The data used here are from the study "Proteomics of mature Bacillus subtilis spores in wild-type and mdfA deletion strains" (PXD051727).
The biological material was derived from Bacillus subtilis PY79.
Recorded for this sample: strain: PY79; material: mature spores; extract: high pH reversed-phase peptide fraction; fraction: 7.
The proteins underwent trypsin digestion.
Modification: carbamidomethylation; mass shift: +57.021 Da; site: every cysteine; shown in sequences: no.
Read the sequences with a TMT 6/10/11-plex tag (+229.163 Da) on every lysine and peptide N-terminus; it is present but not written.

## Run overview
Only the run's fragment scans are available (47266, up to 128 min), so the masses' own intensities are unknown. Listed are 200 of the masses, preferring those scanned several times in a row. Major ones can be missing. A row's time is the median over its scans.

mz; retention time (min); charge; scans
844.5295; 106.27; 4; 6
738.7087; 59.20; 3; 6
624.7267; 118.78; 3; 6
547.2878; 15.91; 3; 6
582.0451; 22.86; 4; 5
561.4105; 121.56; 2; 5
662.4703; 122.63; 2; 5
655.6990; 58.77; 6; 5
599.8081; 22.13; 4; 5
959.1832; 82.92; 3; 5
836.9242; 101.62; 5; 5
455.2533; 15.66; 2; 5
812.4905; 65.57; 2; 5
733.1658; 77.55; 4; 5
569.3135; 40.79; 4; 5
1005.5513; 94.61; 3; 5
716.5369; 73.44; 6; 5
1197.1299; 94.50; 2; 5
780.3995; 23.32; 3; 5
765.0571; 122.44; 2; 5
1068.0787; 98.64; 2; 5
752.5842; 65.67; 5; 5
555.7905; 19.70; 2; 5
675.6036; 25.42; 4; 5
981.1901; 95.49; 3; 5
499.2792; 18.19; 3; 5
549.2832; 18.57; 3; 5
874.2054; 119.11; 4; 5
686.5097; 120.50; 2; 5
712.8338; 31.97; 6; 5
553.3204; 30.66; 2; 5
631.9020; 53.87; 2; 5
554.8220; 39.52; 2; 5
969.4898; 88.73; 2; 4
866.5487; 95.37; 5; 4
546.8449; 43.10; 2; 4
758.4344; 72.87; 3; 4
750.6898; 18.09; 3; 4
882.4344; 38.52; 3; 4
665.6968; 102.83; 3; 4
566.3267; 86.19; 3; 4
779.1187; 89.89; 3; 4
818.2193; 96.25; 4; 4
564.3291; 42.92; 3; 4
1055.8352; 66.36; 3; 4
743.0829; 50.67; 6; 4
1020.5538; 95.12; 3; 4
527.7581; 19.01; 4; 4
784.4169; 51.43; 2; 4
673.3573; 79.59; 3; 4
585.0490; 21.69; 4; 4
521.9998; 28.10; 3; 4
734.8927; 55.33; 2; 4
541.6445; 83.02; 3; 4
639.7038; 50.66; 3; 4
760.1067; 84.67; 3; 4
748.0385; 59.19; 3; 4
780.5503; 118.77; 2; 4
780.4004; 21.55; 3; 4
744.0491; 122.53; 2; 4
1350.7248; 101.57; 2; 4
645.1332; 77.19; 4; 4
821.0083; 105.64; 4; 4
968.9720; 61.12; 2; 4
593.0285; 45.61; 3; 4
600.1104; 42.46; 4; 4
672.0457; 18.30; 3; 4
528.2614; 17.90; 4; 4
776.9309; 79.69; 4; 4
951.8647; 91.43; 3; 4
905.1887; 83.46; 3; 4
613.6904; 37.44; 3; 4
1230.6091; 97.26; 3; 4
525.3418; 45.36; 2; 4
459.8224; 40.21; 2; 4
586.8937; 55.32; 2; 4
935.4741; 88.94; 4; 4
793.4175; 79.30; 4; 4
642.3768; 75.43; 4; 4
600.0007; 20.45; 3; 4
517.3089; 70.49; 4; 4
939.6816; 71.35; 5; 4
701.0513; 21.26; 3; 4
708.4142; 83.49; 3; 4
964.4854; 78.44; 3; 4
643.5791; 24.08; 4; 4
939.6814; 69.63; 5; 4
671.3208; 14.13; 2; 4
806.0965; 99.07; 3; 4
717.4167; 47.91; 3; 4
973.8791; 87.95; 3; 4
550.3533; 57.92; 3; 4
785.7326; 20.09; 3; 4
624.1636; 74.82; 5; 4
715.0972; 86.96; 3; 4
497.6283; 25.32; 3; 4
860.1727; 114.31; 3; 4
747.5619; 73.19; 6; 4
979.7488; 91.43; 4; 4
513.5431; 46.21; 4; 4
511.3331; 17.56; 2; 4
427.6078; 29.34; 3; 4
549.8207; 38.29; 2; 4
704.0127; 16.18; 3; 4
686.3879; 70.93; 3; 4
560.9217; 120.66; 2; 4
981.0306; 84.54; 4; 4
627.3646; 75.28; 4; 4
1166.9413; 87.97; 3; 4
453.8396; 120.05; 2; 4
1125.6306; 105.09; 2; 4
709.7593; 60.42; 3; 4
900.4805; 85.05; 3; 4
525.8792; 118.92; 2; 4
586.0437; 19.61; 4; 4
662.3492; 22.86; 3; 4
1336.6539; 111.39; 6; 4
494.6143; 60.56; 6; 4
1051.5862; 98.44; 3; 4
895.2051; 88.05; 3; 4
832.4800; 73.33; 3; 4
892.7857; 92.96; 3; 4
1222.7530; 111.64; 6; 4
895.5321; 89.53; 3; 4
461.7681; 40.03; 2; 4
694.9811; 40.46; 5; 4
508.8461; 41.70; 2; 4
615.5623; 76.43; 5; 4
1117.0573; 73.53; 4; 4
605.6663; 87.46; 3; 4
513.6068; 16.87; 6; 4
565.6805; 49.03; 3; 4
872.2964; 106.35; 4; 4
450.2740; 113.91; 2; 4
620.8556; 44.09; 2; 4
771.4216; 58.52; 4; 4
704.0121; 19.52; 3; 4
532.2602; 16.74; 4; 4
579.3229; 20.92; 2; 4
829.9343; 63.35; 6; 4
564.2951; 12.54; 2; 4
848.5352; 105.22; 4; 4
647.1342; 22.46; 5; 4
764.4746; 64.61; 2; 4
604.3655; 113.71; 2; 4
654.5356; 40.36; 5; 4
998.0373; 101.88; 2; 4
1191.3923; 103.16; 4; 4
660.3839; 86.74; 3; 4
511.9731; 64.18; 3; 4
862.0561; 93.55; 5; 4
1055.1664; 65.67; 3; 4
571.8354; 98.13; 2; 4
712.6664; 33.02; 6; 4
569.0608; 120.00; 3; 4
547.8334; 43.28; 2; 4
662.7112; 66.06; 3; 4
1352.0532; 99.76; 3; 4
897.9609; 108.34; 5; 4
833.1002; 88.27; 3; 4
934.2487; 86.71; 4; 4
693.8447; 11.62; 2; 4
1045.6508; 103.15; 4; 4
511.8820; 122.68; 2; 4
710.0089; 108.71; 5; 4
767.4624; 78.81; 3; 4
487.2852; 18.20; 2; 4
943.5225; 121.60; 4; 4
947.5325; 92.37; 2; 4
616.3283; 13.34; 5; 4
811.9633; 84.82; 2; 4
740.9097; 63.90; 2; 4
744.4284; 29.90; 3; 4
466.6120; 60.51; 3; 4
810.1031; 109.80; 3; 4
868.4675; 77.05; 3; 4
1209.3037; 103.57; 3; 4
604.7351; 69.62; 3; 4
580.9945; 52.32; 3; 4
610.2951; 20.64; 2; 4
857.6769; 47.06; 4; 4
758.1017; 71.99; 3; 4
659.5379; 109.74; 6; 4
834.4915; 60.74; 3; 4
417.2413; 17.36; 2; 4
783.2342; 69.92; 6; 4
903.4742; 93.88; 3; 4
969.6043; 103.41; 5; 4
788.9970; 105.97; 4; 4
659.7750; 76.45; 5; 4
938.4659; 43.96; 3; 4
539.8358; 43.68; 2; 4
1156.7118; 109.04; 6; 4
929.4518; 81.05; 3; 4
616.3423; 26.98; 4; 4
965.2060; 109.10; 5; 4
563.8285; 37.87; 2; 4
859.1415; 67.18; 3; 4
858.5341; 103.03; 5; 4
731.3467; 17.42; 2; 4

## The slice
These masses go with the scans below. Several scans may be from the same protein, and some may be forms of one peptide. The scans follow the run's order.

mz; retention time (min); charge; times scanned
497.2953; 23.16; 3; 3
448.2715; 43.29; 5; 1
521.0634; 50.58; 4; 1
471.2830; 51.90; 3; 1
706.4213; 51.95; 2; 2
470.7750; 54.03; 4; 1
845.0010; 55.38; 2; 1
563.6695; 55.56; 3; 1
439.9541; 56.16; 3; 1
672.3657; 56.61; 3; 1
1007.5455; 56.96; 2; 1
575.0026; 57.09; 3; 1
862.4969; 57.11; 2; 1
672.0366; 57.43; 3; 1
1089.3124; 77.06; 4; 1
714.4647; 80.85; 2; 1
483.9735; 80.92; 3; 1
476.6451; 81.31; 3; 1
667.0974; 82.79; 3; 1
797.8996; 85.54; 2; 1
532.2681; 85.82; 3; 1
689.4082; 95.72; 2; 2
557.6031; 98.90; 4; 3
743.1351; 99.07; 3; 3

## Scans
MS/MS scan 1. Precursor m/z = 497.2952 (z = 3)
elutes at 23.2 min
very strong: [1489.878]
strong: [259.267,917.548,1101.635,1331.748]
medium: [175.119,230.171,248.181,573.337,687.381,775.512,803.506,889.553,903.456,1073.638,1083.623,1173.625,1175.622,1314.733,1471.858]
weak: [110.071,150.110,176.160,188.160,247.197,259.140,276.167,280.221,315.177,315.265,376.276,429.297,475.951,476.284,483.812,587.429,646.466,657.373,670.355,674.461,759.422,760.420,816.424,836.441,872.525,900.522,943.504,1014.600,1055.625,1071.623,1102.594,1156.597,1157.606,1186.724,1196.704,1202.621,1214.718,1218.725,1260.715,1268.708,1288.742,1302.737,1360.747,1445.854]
Rank 1: KSENPSITR
Posterior probability: 0.99
Could also be: none close
Interpreted peaks: y1 at 175.119; y2 at 276.167; y4 at 476.284; y5 at 573.337; y6 at 687.381; y7 at 816.424; y8 at 903.456; b1 at 587.429; b2 at 674.461; b3 at 803.506; b4 at 917.548; b5 at 1014.600; b6 at 1101.635; b7 at 1214.718; y2-17 at 259.140; y6-17 at 670.355; b4-17 at 900.522; b6-18 at 1083.623; b7-18 at 1196.704; a2 at 646.466; a3 at 775.512; a4 at 889.553; a6 at 1073.638; a7 at 1186.724; precursor at 1489.878; cleaved tag at 230.171

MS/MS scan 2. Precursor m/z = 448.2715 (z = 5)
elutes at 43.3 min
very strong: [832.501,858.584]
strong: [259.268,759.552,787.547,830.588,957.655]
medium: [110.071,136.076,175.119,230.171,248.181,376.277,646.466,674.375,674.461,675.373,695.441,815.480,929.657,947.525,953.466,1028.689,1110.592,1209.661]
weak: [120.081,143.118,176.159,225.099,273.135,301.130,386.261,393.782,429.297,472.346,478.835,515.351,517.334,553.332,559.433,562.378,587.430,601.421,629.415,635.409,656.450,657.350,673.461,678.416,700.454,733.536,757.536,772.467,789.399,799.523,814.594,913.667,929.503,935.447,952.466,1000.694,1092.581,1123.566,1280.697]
Rank 1: KSLAVAVYN(deam)HYKR
Posterior probability: 0.99
Could also be: none close
Interpreted peaks: y1 at 175.119; y3 at 695.441; y4 at 832.501; y5 at 947.525; y6 at 1110.592; y7 at 1209.661; y8 at 1280.697; b1 at 587.430; b2 at 674.461; b3 at 787.547; b4 at 858.584; b5 at 957.655; b6 at 1028.689; y2-17 at 515.351; y3-17 at 678.416; y4-17 at 815.480; b2-18 at 656.450; a1 at 559.433; a2 at 646.466; a3 at 759.552; a4 at 830.588; a5 at 929.657; a6 at 1000.694; int(HY-28) at 273.135; int(HY) at 301.130; imm(H) at 110.071; imm(Y) at 136.076; cleaved tag at 230.171

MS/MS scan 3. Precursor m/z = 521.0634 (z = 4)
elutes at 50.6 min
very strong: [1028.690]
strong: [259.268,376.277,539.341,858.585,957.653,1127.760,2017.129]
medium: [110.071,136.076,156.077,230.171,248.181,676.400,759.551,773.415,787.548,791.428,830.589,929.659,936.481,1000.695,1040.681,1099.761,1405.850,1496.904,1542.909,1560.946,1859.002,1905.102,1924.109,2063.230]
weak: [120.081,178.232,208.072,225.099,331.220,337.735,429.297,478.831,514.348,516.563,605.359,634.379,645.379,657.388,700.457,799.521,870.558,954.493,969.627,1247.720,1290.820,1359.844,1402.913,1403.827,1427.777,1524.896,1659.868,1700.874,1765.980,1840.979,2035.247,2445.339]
Relative to scan 2, the neutral mass is about 156.10 Da lighter. The peaks in common include that scan's b3, b4, b5 and b6. Moved by the same mass: that scan's y3 to 539.341 (y2 here), y4 to 676.400 (y3 here), y5 to 791.428 (y4 here), y6 to 954.493 (y5 here).
Rank 1: KSLAVAVYN(deam)HYK
Posterior probability: 0.99
Could also be: none close
Interpreted peaks: y1 at 376.277; y2 at 539.341; y3 at 676.400; y4 at 791.428; y5 at 954.493; b2^2 at 337.735; b3 at 787.548; b4 at 858.585; b5 at 957.653; b6 at 1028.690; b7 at 1127.760; b8 at 1290.820; b9 at 1405.850; b10 at 1542.909; y4-18 at 773.415; b10-18 at 1524.896; a3 at 759.551; a4 at 830.589; a5 at 929.659; a6 at 1000.695; a7 at 1099.761; precursor-18^4 at 516.563; imm(H) at 110.071; imm(Y) at 136.076; cleaved tag at 230.171

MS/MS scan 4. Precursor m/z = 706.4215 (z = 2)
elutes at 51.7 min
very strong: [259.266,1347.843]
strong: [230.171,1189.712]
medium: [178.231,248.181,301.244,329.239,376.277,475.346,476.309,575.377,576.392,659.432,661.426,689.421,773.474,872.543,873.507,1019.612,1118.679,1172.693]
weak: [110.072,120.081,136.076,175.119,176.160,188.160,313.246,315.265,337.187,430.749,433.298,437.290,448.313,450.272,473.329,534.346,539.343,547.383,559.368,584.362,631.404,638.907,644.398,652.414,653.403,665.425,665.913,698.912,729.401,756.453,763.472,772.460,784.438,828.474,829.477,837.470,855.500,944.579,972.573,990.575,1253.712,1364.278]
Rank 1: VFVNM(ox)TVK
Posterior probability: 0.99
Could also be: none close
Interpreted peaks: y1 at 376.277; y2 at 475.346; y3 at 576.392; y5 at 837.470; b1 at 329.239; b2 at 476.309; b3 at 575.377; b4 at 689.421; y3-17 at 559.368; y4-64 at 659.432; y5-64 at 773.474; y6-64 at 872.543; y7-64 at 1019.612; b5-64 at 772.460; b6-64 at 873.507; b7-64 at 972.573; a1 at 301.244; a2 at 448.313; a3 at 547.383; a4 at 661.426; imm(F) at 120.081; cleaved tag at 230.171

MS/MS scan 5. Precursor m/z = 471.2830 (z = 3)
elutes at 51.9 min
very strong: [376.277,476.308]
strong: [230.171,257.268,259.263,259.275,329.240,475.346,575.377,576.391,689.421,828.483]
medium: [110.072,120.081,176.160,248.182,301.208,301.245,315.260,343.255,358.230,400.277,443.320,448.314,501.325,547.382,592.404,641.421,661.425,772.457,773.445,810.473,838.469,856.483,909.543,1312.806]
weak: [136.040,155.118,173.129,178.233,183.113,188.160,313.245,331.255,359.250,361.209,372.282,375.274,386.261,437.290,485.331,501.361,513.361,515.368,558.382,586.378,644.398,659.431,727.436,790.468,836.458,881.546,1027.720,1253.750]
Same neutral mass as scan 4, at another charge and at about the same time. The peaks in common include that scan's b1, b2, b3, b4, y1, y2 and y3.
Rank 1: VFVNM(ox)TVK
Posterior probability: 0.99
Could also be: none close
Interpreted peaks: y1 at 376.277; y2 at 475.346; y3 at 576.391; b1 at 329.240; b2 at 476.308; b3 at 575.377; b4 at 689.421; b5 at 836.458; y1-17 at 359.250; y3-18 at 558.382; y4-64 at 659.431; b5-64 at 772.457; a1 at 301.245; a2 at 448.314; a3 at 547.382; a4 at 661.425; imm(F) at 120.081; cleaved tag at 230.171

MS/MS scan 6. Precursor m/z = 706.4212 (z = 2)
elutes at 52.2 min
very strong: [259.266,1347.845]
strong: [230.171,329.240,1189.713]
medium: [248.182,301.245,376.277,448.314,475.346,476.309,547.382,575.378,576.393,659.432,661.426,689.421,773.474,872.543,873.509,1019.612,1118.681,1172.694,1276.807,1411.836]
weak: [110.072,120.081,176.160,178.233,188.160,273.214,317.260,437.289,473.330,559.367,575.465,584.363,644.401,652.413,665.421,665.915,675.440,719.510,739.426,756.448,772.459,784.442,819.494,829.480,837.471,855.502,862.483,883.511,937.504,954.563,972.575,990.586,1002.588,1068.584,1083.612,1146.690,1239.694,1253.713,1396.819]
The same precursor as scan 4. Shared peaks include scan 4's b1, b2, b3, b4, y1, y2, y3 and y5.
Rank 1: VFVNM(ox)TVK
Posterior probability: 0.99
Could also be: none close
Interpreted peaks: y1 at 376.277; y2 at 475.346; y3 at 576.393; y5 at 837.471; y7 at 1083.612; b1 at 329.240; b2 at 476.309; b3 at 575.378; b4 at 689.421; b6 at 937.504; y3-17 at 559.367; y4-64 at 659.432; y5-64 at 773.474; y6-64 at 872.543; y7-64 at 1019.612; b5-64 at 772.459; b6-64 at 873.509; b7-64 at 972.575; a1 at 301.245; a2 at 448.314; a3 at 547.382; a4 at 661.426; precursor at 1411.836; imm(F) at 120.081; cleaved tag at 230.171

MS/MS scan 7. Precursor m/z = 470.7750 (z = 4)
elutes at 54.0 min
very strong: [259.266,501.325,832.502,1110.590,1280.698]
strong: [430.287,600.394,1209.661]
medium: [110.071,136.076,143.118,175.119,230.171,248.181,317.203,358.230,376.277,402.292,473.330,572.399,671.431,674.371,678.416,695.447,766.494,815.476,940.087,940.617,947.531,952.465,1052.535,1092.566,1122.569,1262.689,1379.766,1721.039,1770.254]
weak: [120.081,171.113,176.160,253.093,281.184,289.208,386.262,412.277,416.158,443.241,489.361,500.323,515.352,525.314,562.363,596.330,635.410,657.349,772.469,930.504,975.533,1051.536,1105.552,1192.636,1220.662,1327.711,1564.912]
Against scan 2, the neutral mass is about 357.25 Da lighter. The peaks in common include that scan's y1, y3, y4, y5, y6, y7 and y8. Shifted by that mass: scan 2's b2 to 317.203 (b1 here), b3 to 430.287 (b2 here), b4 to 501.325 (b3 here), b5 to 600.394 (b4 here), b6 to 671.431 (b5 here).
Rank 1: SLAVAVYN(deam)HYKR
Posterior probability: 0.99
Could also be: none close
Interpreted peaks: y1 at 175.119; y3 at 695.447; y4 at 832.502; y5 at 947.531; y6 at 1110.590; y7 at 1209.661; y8 at 1280.698; y9 at 1379.766; b1 at 317.203; b2 at 430.287; b3 at 501.325; b4 at 600.394; b5 at 671.431; y2-17 at 515.352; y3-17 at 678.416; y4-17 at 815.476; y5-17 at 930.504; y7-17 at 1192.636; b2-18 at 412.277; a1 at 289.208; a2 at 402.292; a3 at 473.330; a4 at 572.399; int(AV-28) at 143.118; int(AV) at 171.113; int(N(deam)H) at 253.093; int(YN(deam)H) at 416.158; imm(H) at 110.071; imm(Y) at 136.076; cleaved tag at 230.171

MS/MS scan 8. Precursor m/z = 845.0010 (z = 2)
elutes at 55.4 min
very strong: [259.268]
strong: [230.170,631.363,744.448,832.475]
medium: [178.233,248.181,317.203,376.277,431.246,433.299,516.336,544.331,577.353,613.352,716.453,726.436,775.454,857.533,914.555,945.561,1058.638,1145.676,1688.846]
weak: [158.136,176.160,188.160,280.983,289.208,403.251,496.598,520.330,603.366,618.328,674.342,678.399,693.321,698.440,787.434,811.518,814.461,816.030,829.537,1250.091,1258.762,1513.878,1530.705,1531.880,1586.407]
Rank 1: SNISLIGPTGSGK
Posterior probability: 0.99
Could also be: none close
Interpreted peaks: y1 at 376.277; y2 at 433.299; y3 at 520.330; y4 at 577.353; y5 at 678.399; y6 at 775.454; y7 at 832.475; y8 at 945.561; y9 at 1058.638; y10 at 1145.676; y11 at 1258.762; b1 at 317.203; b2 at 431.246; b3 at 544.331; b4 at 631.363; b5 at 744.448; b6 at 857.533; b7 at 914.555; y7-18 at 814.461; b4-18 at 613.352; b5-18 at 726.436; a1 at 289.208; a2 at 403.251; a3 at 516.336; a4 at 603.366; a5 at 716.453; a6 at 829.537; cleaved tag at 230.170

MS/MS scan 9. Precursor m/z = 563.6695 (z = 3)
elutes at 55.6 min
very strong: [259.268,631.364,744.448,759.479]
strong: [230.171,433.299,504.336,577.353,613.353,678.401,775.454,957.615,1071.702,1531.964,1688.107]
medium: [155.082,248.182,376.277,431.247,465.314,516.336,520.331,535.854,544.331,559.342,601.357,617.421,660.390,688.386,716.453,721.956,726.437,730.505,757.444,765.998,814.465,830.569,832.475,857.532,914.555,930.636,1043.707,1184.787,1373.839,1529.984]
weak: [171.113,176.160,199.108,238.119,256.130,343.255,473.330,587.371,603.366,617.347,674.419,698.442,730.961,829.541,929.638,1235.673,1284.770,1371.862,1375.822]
Same neutral mass as scan 8, at another charge and at about the same time. Shared peaks include scan 8's b7, y1, y2, y3, y4, y5, y6 and y7.
Rank 1: SNISLIGPTGSGK
Posterior probability: 0.99
Could also be: none close
Interpreted peaks: y1 at 376.277; y2 at 433.299; y3 at 520.331; y4 at 577.353; y5 at 678.401; y6 at 775.454; y7 at 832.475; b2 at 431.247; b3 at 544.331; b4 at 631.364; b5 at 744.448; b6 at 857.532; b7 at 914.555; y4-18 at 559.342; y5-18 at 660.390; y6-18 at 757.444; y7-18 at 814.465; b4-18 at 613.353; b5-18 at 726.437; a3 at 516.336; a4 at 603.366; a5 at 716.453; a6 at 829.541; int(GP) at 155.082; int(IG) at 171.113; int(PT) at 199.108; int(GPT-18) at 238.119; int(GPT) at 256.130; cleaved tag at 230.171

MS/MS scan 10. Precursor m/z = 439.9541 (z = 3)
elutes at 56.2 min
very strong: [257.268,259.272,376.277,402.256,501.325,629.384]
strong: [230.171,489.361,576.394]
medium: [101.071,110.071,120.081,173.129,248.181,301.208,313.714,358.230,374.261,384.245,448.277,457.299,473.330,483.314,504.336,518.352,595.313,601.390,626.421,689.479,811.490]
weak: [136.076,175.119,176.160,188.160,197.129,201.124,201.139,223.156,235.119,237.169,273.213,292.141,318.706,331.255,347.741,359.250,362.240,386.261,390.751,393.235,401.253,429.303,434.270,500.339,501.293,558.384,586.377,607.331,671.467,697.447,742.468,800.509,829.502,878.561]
Rank 1: ATVQLSIK
Posterior probability: 0.99
Could also be: none close
Interpreted peaks: y1 at 376.277; y2 at 489.361; y3 at 576.394; y4 at 689.479; b1 at 301.208; b2 at 402.256; b3 at 501.325; b4 at 629.384; b5 at 742.468; b6 at 829.502; y1-17 at 359.250; y3-18 at 558.384; y4-18 at 671.467; y5-17 at 800.509; b2-18 at 384.245; b3-18 at 483.314; b6-18 at 811.490; a1 at 273.213; a2 at 374.261; a3 at 473.330; a4 at 601.390; int(TV-28) at 173.129; int(TV) at 201.124; imm(Q) at 101.071; cleaved tag at 230.171

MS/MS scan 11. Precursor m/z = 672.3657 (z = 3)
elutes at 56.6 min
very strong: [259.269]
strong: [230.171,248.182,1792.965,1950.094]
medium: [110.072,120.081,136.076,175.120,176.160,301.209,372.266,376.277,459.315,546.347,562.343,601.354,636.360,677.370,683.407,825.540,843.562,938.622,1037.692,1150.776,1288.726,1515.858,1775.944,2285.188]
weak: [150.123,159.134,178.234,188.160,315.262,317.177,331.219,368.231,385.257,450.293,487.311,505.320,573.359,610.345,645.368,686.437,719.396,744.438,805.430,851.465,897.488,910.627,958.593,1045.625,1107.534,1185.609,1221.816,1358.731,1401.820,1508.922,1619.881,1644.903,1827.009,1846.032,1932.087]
Rank 1: TFGTM(ox)WSDTKPIR as its M+1 isotope
Posterior probability: 0.85
Could also be: TFGTMW(ox)SDTKPIR as its M+1 isotope, 0.05
Interpreted peaks, taking the likeliest candidate: y1 at 175.120; y3 at 385.257; y5 at 843.562; y6 at 958.593; y7 at 1045.625; b1 at 331.219; b4 at 636.360; y3-17 at 368.231; y12-64 at 1619.881; b5-64 at 719.396; b8-64 at 1107.534; a2 at 450.293; imm(F) at 120.081; cleaved tag at 230.171

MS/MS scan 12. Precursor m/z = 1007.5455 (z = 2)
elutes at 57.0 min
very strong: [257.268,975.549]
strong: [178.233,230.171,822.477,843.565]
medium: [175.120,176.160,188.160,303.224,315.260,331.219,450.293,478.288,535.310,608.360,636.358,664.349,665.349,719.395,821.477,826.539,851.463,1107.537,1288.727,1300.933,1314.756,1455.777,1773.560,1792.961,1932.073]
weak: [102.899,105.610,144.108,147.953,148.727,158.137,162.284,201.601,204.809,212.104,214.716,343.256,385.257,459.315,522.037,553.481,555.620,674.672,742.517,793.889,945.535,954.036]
Rank 1: TFGTM(ox)WSDTKPIR
Posterior probability: 0.99
Could also be: none close
Interpreted peaks: y1 at 175.120; y3 at 385.257; y4 at 742.517; y5 at 843.565; b1 at 331.219; b2 at 478.288; b3 at 535.310; b4 at 636.358; y5-17 at 826.539; b5-64 at 719.395; b8-64 at 1107.537; a1 at 303.224; a2 at 450.293; a4 at 608.360; precursor-64^2 at 975.549; cleaved tag at 230.171

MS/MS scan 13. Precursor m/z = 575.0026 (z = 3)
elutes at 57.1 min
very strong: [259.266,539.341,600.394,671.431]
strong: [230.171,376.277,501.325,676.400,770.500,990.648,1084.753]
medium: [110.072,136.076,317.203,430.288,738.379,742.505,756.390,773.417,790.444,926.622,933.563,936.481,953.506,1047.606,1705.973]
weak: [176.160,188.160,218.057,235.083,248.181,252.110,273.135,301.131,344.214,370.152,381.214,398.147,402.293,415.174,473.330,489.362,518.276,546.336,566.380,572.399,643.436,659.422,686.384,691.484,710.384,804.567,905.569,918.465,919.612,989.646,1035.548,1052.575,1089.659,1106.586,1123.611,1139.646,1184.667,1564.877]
Relative to scan 7, this peptide measures about 157.08 Da lighter. Recurring here: scan 7's b1, b2, b3, b4 and b5. Shifted by that mass: scan 7's y5 to 790.444 (y4 here), y6 to 953.506 (y5 here), y7 to 1052.575 (y6 here), y8 to 1123.611 (y7 here).
Rank 1: SLAVAVYNHYK
Posterior probability: 0.99
Could also be: none close
Interpreted peaks: y1 at 376.277; y2 at 539.341; y3 at 676.400; y4 at 790.444; y5 at 953.506; y6 at 1052.575; y7 at 1123.611; b1 at 317.203; b2 at 430.288; b3 at 501.325; b4 at 600.394; b5 at 671.431; b6 at 770.500; b7 at 933.563; b8 at 1047.606; b9 at 1184.667; y4-17 at 773.417; y5-17 at 936.481; y6-17 at 1035.548; y6-17^2 at 518.276; y7-17 at 1106.586; a2 at 402.293; a3 at 473.330; a4 at 572.399; a5 at 643.436; a6 at 742.505; a7 at 905.569; int(NH) at 252.110; int(HY-28) at 273.135; int(HY) at 301.131; int(YNH) at 415.174; imm(H) at 110.072; imm(Y) at 136.076; cleaved tag at 230.171

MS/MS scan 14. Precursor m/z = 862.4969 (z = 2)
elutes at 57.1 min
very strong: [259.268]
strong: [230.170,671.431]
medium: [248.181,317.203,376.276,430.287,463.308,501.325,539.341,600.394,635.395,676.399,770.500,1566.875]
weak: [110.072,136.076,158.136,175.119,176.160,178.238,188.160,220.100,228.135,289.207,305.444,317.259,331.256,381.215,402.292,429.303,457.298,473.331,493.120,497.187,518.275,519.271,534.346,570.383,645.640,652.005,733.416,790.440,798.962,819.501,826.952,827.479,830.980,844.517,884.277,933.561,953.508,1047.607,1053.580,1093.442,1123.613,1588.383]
Rank 1: SLAVAVYNHYK as its M+1 isotope
Posterior probability: 0.99
Could also be: none close
Interpreted peaks: y1 at 376.276; y2 at 539.341; y3 at 676.399; y4 at 790.440; y5 at 953.508; y7 at 1123.613; b1 at 317.203; b2 at 430.287; b3 at 501.325; b4 at 600.394; b5 at 671.431; b6 at 770.500; b7 at 933.561; b8 at 1047.607; y6-17^2 at 518.275; a1 at 289.207; a2 at 402.292; a3 at 473.331; imm(H) at 110.072; imm(Y) at 136.076; cleaved tag at 230.170

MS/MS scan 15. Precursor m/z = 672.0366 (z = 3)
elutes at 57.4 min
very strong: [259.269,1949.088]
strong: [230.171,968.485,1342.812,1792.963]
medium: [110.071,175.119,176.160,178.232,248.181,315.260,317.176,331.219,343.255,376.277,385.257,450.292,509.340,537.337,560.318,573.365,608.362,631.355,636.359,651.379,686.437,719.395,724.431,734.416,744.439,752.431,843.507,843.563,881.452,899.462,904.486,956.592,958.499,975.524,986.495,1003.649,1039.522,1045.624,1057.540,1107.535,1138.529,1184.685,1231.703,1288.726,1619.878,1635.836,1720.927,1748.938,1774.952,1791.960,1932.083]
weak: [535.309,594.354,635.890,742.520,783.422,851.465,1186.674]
The same neutral mass as scan 12, in a different charge state and at about the same time. Recurring here: scan 12's b1, b3, b4, y1, y3, y4 and y5.
Rank 1: TFGTM(ox)WSDTKPIR
Posterior probability: 0.90
Could also be: none close
Interpreted peaks: y1 at 175.119; y3 at 385.257; y4 at 742.520; y5 at 843.563; y7 at 1045.624; y8 at 1231.703; b1 at 331.219; b3 at 535.309; b4 at 636.359; y12-64 at 1619.878; b5-64 at 719.395; b8-64 at 1107.535; a2 at 450.292; a4 at 608.362; cleaved tag at 230.171

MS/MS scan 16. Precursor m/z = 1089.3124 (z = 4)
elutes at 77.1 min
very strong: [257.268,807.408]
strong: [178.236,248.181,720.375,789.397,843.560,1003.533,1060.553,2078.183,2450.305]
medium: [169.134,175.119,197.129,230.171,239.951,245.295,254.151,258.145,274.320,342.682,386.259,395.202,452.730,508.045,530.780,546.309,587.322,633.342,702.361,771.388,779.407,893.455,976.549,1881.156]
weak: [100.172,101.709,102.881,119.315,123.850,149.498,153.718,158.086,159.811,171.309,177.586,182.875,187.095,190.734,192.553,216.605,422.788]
Rank 1: TTNSSSPVGLSSSVTGFPCDKTFGTM(ox)WSDTKPIR as its M+2 isotope
Posterior probability: 0.50
Could also be: TTNSSSPVGLSSSVTGFPCDKTFGTMW(ox)SDTKPIR as its M+2 isotope, 0.05
Interpreted peaks, taking the likeliest candidate: y1 at 175.119; y5 at 843.560; b3 at 546.309; b4 at 633.342; b5 at 720.375; b6 at 807.408; b8 at 1003.533; b9 at 1060.553; y14-64 at 2078.183; y17-64 at 2450.305; b5-18 at 702.361; b6-18 at 789.397; a6 at 779.407; int(PVG) at 254.151; int(GLS) at 258.145; cleaved tag at 230.171

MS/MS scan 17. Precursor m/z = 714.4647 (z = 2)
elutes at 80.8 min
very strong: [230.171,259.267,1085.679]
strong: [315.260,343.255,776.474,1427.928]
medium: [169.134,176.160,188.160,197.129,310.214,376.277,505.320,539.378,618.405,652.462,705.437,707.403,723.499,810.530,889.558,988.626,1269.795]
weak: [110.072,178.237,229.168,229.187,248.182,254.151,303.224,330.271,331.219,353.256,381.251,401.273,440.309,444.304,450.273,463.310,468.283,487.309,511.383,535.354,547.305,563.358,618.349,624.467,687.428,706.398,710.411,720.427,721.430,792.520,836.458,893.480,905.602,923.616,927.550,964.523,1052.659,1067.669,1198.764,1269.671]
Rank 1: LPVIASLEK
Posterior probability: 0.99
Could also be: none close
Interpreted peaks: y1 at 376.277; y2 at 505.320; y3 at 618.405; y4 at 705.437; y5 at 776.474; y6 at 889.558; y7 at 988.626; y8 at 1085.679; b1 at 343.255; b2 at 440.309; b3 at 539.378; b4 at 652.462; b5 at 723.499; b6 at 810.530; b7 at 923.616; b8 at 1052.659; y2-18 at 487.309; y4-18 at 687.428; y8-18 at 1067.669; b6-18 at 792.520; b7-18 at 905.602; a1 at 315.260; a3 at 511.383; a4 at 624.467; precursor at 1427.928; int(PV-28) at 169.134; int(PV) at 197.129; int(PVI) at 310.214; int(PVIA) at 381.251; int(PVIAS) at 468.283; cleaved tag at 230.171

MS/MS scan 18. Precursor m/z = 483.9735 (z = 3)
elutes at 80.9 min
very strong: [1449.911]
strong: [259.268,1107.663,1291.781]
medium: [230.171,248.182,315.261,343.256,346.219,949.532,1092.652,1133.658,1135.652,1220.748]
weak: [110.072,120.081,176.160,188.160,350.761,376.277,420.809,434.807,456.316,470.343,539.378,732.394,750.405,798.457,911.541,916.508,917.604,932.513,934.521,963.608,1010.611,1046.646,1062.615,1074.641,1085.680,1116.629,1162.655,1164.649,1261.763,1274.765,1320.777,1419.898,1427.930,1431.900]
Rank 1: LPVIASLEK and a sodium ion in place of a proton (+21.982 Da), position not fixed by the fragments
Posterior probability: 0.40
Could also be: none close
Interpreted peaks: y1 at 376.277; y5 at 798.457; y6 at 911.541; y7 at 1010.611; y8 at 1107.663; b1 at 343.256; b3 at 539.378; b8 at 1074.641; a1 at 315.261; a8 at 1046.646; precursor at 1449.911; cleaved tag at 230.171

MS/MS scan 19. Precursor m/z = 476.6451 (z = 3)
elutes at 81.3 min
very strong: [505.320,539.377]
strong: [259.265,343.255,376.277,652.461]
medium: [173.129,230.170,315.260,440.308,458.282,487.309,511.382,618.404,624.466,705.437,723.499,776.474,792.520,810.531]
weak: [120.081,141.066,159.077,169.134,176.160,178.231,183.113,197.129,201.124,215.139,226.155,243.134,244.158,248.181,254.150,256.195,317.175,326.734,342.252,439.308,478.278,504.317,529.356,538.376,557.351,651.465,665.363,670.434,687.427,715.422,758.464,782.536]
The same neutral mass as scan 17, in a different charge state and at about the same time. The peaks in common include that scan's b4, b5, b6, y1, y2, y3, y4 and y5.
Rank 1: LPVIASLEK
Posterior probability: 0.99
Could also be: none close
Interpreted peaks: y1 at 376.277; y2 at 505.320; y3 at 618.404; y4 at 705.437; y5 at 776.474; b1 at 343.255; b2 at 440.308; b3 at 539.377; b4 at 652.461; b5 at 723.499; b6 at 810.531; y2-18 at 487.309; y2-18^2 at 244.158; y4-18 at 687.427; y5-18 at 758.464; b6-18 at 792.520; a1 at 315.260; a3 at 511.382; a4 at 624.466; a6 at 782.536; int(AS-18) at 141.066; int(AS) at 159.077; int(PV-28) at 169.134; int(SL-28) at 173.129; int(SL-18) at 183.113; int(PV) at 197.129; int(SL) at 201.124; int(LE-28) at 215.139; int(LE) at 243.134; cleaved tag at 230.170

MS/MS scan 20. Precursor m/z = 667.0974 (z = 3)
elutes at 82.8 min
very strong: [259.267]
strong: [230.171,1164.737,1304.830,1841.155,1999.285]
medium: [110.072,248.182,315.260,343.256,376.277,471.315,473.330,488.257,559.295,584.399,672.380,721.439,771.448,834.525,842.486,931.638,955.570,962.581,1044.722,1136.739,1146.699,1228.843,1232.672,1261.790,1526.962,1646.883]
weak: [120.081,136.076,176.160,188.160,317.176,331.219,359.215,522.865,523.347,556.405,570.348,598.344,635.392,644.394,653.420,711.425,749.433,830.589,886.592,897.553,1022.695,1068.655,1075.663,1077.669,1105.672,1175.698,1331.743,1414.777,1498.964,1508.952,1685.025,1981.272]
Rank 1: EEALVAILTKPK
Posterior probability: 0.99
Could also be: none close
Interpreted peaks: y1 at 376.277; y2 at 473.330; y3 at 830.589; y4 at 931.638; y5 at 1044.722; y5^2 at 522.865; y7 at 1228.843; b1 at 359.215; b2 at 488.257; b3 at 559.295; b4 at 672.380; b5 at 771.448; b6 at 842.486; b7 at 955.570; b8 at 1068.655; b10 at 1526.962; b10-18 at 1508.952; a1 at 331.219; a10 at 1498.964; precursor at 1999.285; cleaved tag at 230.171

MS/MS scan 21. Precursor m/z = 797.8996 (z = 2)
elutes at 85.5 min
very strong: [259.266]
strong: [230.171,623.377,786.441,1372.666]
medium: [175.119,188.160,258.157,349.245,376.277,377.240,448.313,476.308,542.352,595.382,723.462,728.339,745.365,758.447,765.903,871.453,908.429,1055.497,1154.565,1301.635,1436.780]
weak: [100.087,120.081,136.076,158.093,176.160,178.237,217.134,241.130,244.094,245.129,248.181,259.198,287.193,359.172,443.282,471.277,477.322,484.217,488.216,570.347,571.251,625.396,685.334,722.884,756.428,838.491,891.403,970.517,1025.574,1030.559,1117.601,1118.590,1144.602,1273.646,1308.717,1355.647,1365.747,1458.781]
Rank 1: FVFYPFNEM(ox)R
Posterior probability: 0.99
Could also be: none close
Interpreted peaks: y1 at 175.119; b1 at 377.240; b2 at 476.308; b3 at 623.377; b4 at 786.441; b6 at 1030.559; b7 at 1144.602; b8 at 1273.646; y1-17 at 158.093; y2-64 at 258.157; y6-64 at 745.365; y7-64 at 908.429; y8-64 at 1055.497; y9-64 at 1154.565; a1 at 349.245; a2 at 448.313; a3 at 595.382; a4 at 758.447; precursor-64^2 at 765.903; int(PFN) at 359.172; int(PFNE) at 488.216; imm(F) at 120.081; imm(Y) at 136.076; cleaved tag at 230.171

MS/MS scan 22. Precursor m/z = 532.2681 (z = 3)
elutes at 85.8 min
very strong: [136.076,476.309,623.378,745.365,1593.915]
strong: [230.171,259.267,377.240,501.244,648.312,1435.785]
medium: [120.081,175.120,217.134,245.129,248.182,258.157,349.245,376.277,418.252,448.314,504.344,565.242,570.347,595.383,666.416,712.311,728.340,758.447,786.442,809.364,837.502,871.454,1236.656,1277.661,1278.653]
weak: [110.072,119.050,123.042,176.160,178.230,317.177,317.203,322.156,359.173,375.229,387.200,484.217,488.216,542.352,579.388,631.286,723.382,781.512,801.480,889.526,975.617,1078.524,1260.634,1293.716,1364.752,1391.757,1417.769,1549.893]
Same neutral mass as scan 21, in a different charge state and at about the same time. Recurring here: that scan's b1, b2, b3, b4 and y1.
Rank 1: FVFYPFNEM(ox)R
Posterior probability: 0.99
Could also be: none close
Interpreted peaks: y1 at 175.120; y2 at 322.156; y4 at 565.242; y5 at 712.311; y6 at 809.364; b1 at 377.240; b2 at 476.309; b3 at 623.378; b4 at 786.442; y2-64 at 258.157; y3-64 at 387.200; y4-64 at 501.244; y5-64 at 648.312; y6-64 at 745.365; a1 at 349.245; a2 at 448.314; a3 at 595.383; a4 at 758.447; int(PF-28) at 217.134; int(PF) at 245.129; int(PFN) at 359.173; int(PFNE) at 488.216; imm(F) at 120.081; imm(Y) at 136.076; cleaved tag at 230.171

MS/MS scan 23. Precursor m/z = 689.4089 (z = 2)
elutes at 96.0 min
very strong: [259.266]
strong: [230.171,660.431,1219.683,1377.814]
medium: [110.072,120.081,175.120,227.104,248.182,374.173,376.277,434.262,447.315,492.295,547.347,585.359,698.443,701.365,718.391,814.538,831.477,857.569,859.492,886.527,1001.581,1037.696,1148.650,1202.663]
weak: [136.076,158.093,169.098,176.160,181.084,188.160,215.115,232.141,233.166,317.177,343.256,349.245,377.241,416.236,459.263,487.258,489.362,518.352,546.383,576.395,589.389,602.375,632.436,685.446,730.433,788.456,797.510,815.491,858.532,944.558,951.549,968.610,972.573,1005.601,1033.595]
Rank 1: FGLIPEFIGR
Posterior probability: 0.99
Could also be: none close
Interpreted peaks: y1 at 175.120; y2 at 232.141; y4 at 492.295; y6 at 718.391; y7 at 831.477; y8 at 944.558; y9 at 1001.581; b1 at 377.241; b2 at 434.262; b3 at 547.347; b4 at 660.431; b6 at 886.527; b7 at 1033.595; y1-17 at 158.093; y2-17 at 215.115; y6-17 at 701.365; a1 at 349.245; a4 at 632.436; a6 at 858.532; a7 at 1005.601; precursor at 1377.814; int(PEF) at 374.173; int(IPEF) at 487.258; imm(F) at 120.081; cleaved tag at 230.171

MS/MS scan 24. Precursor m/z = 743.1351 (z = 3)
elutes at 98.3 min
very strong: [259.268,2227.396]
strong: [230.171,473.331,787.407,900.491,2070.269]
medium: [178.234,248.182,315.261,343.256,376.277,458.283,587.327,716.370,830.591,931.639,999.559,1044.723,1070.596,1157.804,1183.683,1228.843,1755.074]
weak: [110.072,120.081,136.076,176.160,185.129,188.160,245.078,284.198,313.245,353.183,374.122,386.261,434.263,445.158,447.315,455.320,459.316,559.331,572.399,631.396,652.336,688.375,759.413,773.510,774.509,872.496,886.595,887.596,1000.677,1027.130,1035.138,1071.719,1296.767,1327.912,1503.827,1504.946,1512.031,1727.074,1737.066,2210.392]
Against scan 20, the neutral mass is about 228.11 Da heavier. Shared peaks include scan 20's y1, y2, y3, y4, y5 and y7. Shifted by that mass: scan 20's b1 to 587.327 (b3 here), b2 to 716.370 (b4 here), b3 to 787.407 (b5 here), b4 to 900.491 (b6 here), b5 to 999.559 (b7 here).
Rank 1: LDEEALVAILTKPK
Posterior probability: 0.99
Could also be: none close
Interpreted peaks: y1 at 376.277; y2 at 473.331; y3 at 830.591; y4 at 931.639; y5 at 1044.723; y6 at 1157.804; y7 at 1228.843; y8 at 1327.912; y10 at 1512.031; b1 at 343.256; b2 at 458.283; b3 at 587.327; b4 at 716.370; b5 at 787.407; b6 at 900.491; b7 at 999.559; b8 at 1070.596; b9 at 1183.683; b10 at 1296.767; b12 at 1755.074; y2-18 at 455.320; b12-18 at 1737.066; a1 at 315.261; a3 at 559.331; a4 at 688.375; a5 at 759.413; a6 at 872.496; a12 at 1727.074; precursor at 2227.396; int(AL) at 185.129; int(DE) at 245.078; int(ALV) at 284.198; int(DEE) at 374.122; int(DEEA) at 445.158; int(TK) at 459.316; int(LTK) at 572.399; cleaved tag at 230.171

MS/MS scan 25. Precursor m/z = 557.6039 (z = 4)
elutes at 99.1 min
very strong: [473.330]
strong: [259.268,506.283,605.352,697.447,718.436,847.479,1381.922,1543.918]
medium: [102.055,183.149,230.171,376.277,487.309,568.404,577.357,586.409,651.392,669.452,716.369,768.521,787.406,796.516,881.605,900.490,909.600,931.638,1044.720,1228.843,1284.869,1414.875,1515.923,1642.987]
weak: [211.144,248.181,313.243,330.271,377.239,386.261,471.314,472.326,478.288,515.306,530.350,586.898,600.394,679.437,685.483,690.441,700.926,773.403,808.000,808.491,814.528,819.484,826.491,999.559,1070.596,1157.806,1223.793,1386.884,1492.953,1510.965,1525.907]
Same neutral mass as scan 24, at another charge. Shared peaks include scan 24's b7, b8, y1, y2, y4, y5, y6 and y7.
Rank 1: LDEEALVAILTKPK
Posterior probability: 0.99
Could also be: none close
Interpreted peaks: y1 at 376.277; y2 at 473.330; y4 at 931.638; y5 at 1044.720; y6 at 1157.806; y7 at 1228.843; b4 at 716.369; b5 at 787.406; b6 at 900.490; b7 at 999.559; b8 at 1070.596; int(LTKP) at 669.452; int(ILTK) at 685.483; imm(E) at 102.055; cleaved tag at 230.171

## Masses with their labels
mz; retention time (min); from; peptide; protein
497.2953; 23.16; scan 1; KSENPSITR; clpX
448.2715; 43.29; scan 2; KSLAVAVYN(deam)HYKR; clpX
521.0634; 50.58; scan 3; KSLAVAVYN(deam)HYK; clpX
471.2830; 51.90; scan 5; VFVNM(ox)TVK; sipS
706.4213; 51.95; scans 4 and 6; VFVNM(ox)TVK; sipS
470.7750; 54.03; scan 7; SLAVAVYN(deam)HYKR; clpX
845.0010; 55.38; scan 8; SNISLIGPTGSGK; clpX
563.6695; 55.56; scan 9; SNISLIGPTGSGK; clpX
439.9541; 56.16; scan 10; ATVQLSIK; mpr
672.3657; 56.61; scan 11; TFGTM(ox)WSDTKPIR as its M+1 isotope (site uncertain); mpr
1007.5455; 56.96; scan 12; TFGTM(ox)WSDTKPIR; mpr
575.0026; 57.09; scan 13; SLAVAVYNHYK; clpX
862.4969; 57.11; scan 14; SLAVAVYNHYK as its M+1 isotope; clpX
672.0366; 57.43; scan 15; TFGTM(ox)WSDTKPIR; mpr
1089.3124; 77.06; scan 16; TTNSSSPVGLSSSVTGFPCDKTFGTM(ox)WSDTKPIR as its M+2 isotope (uncertain); mpr, if the peptide is right
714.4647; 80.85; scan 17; LPVIASLEK; clpX
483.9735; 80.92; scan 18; LPVIASLEK with a sodium ion in place of a proton (+21.982 Da) (unlocalised) (only a guess); clpX, if the peptide is right
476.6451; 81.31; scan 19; LPVIASLEK; clpX
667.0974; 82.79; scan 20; EEALVAILTKPK; clpX
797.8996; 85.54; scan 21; FVFYPFNEM(ox)R; sipS
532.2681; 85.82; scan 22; FVFYPFNEM(ox)R; sipS
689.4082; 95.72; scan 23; FGLIPEFIGR; clpX
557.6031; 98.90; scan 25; LDEEALVAILTKPK; clpX
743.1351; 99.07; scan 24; LDEEALVAILTKPK; clpX

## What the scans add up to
- Scans 1, 2, 3, 7, 8, 9, 13, 14, 17, 19, 20, 23, 24 and 25: 10 peptides of ATP-dependent Clp protease ATP-binding subunit ClpX (clpX, P50866). These scans cover residues 83-95, 110-122, 189-197 and 292-324 of its 420 residues. Scan 18 may belong here too.
- Scans 4, 5, 6, 21 and 22: 2 peptides of Signal peptidase I S (sipS, P28628). These scans cover residues 54-61 and 172-181 of its 184 residues.
- Scans 10, 11, 12 and 15: 2 peptides of Extracellular metalloprotease (mpr, P39790). These scans cover residues 114-121 and 237-249 of its 313 residues. Scan 16 may belong here too.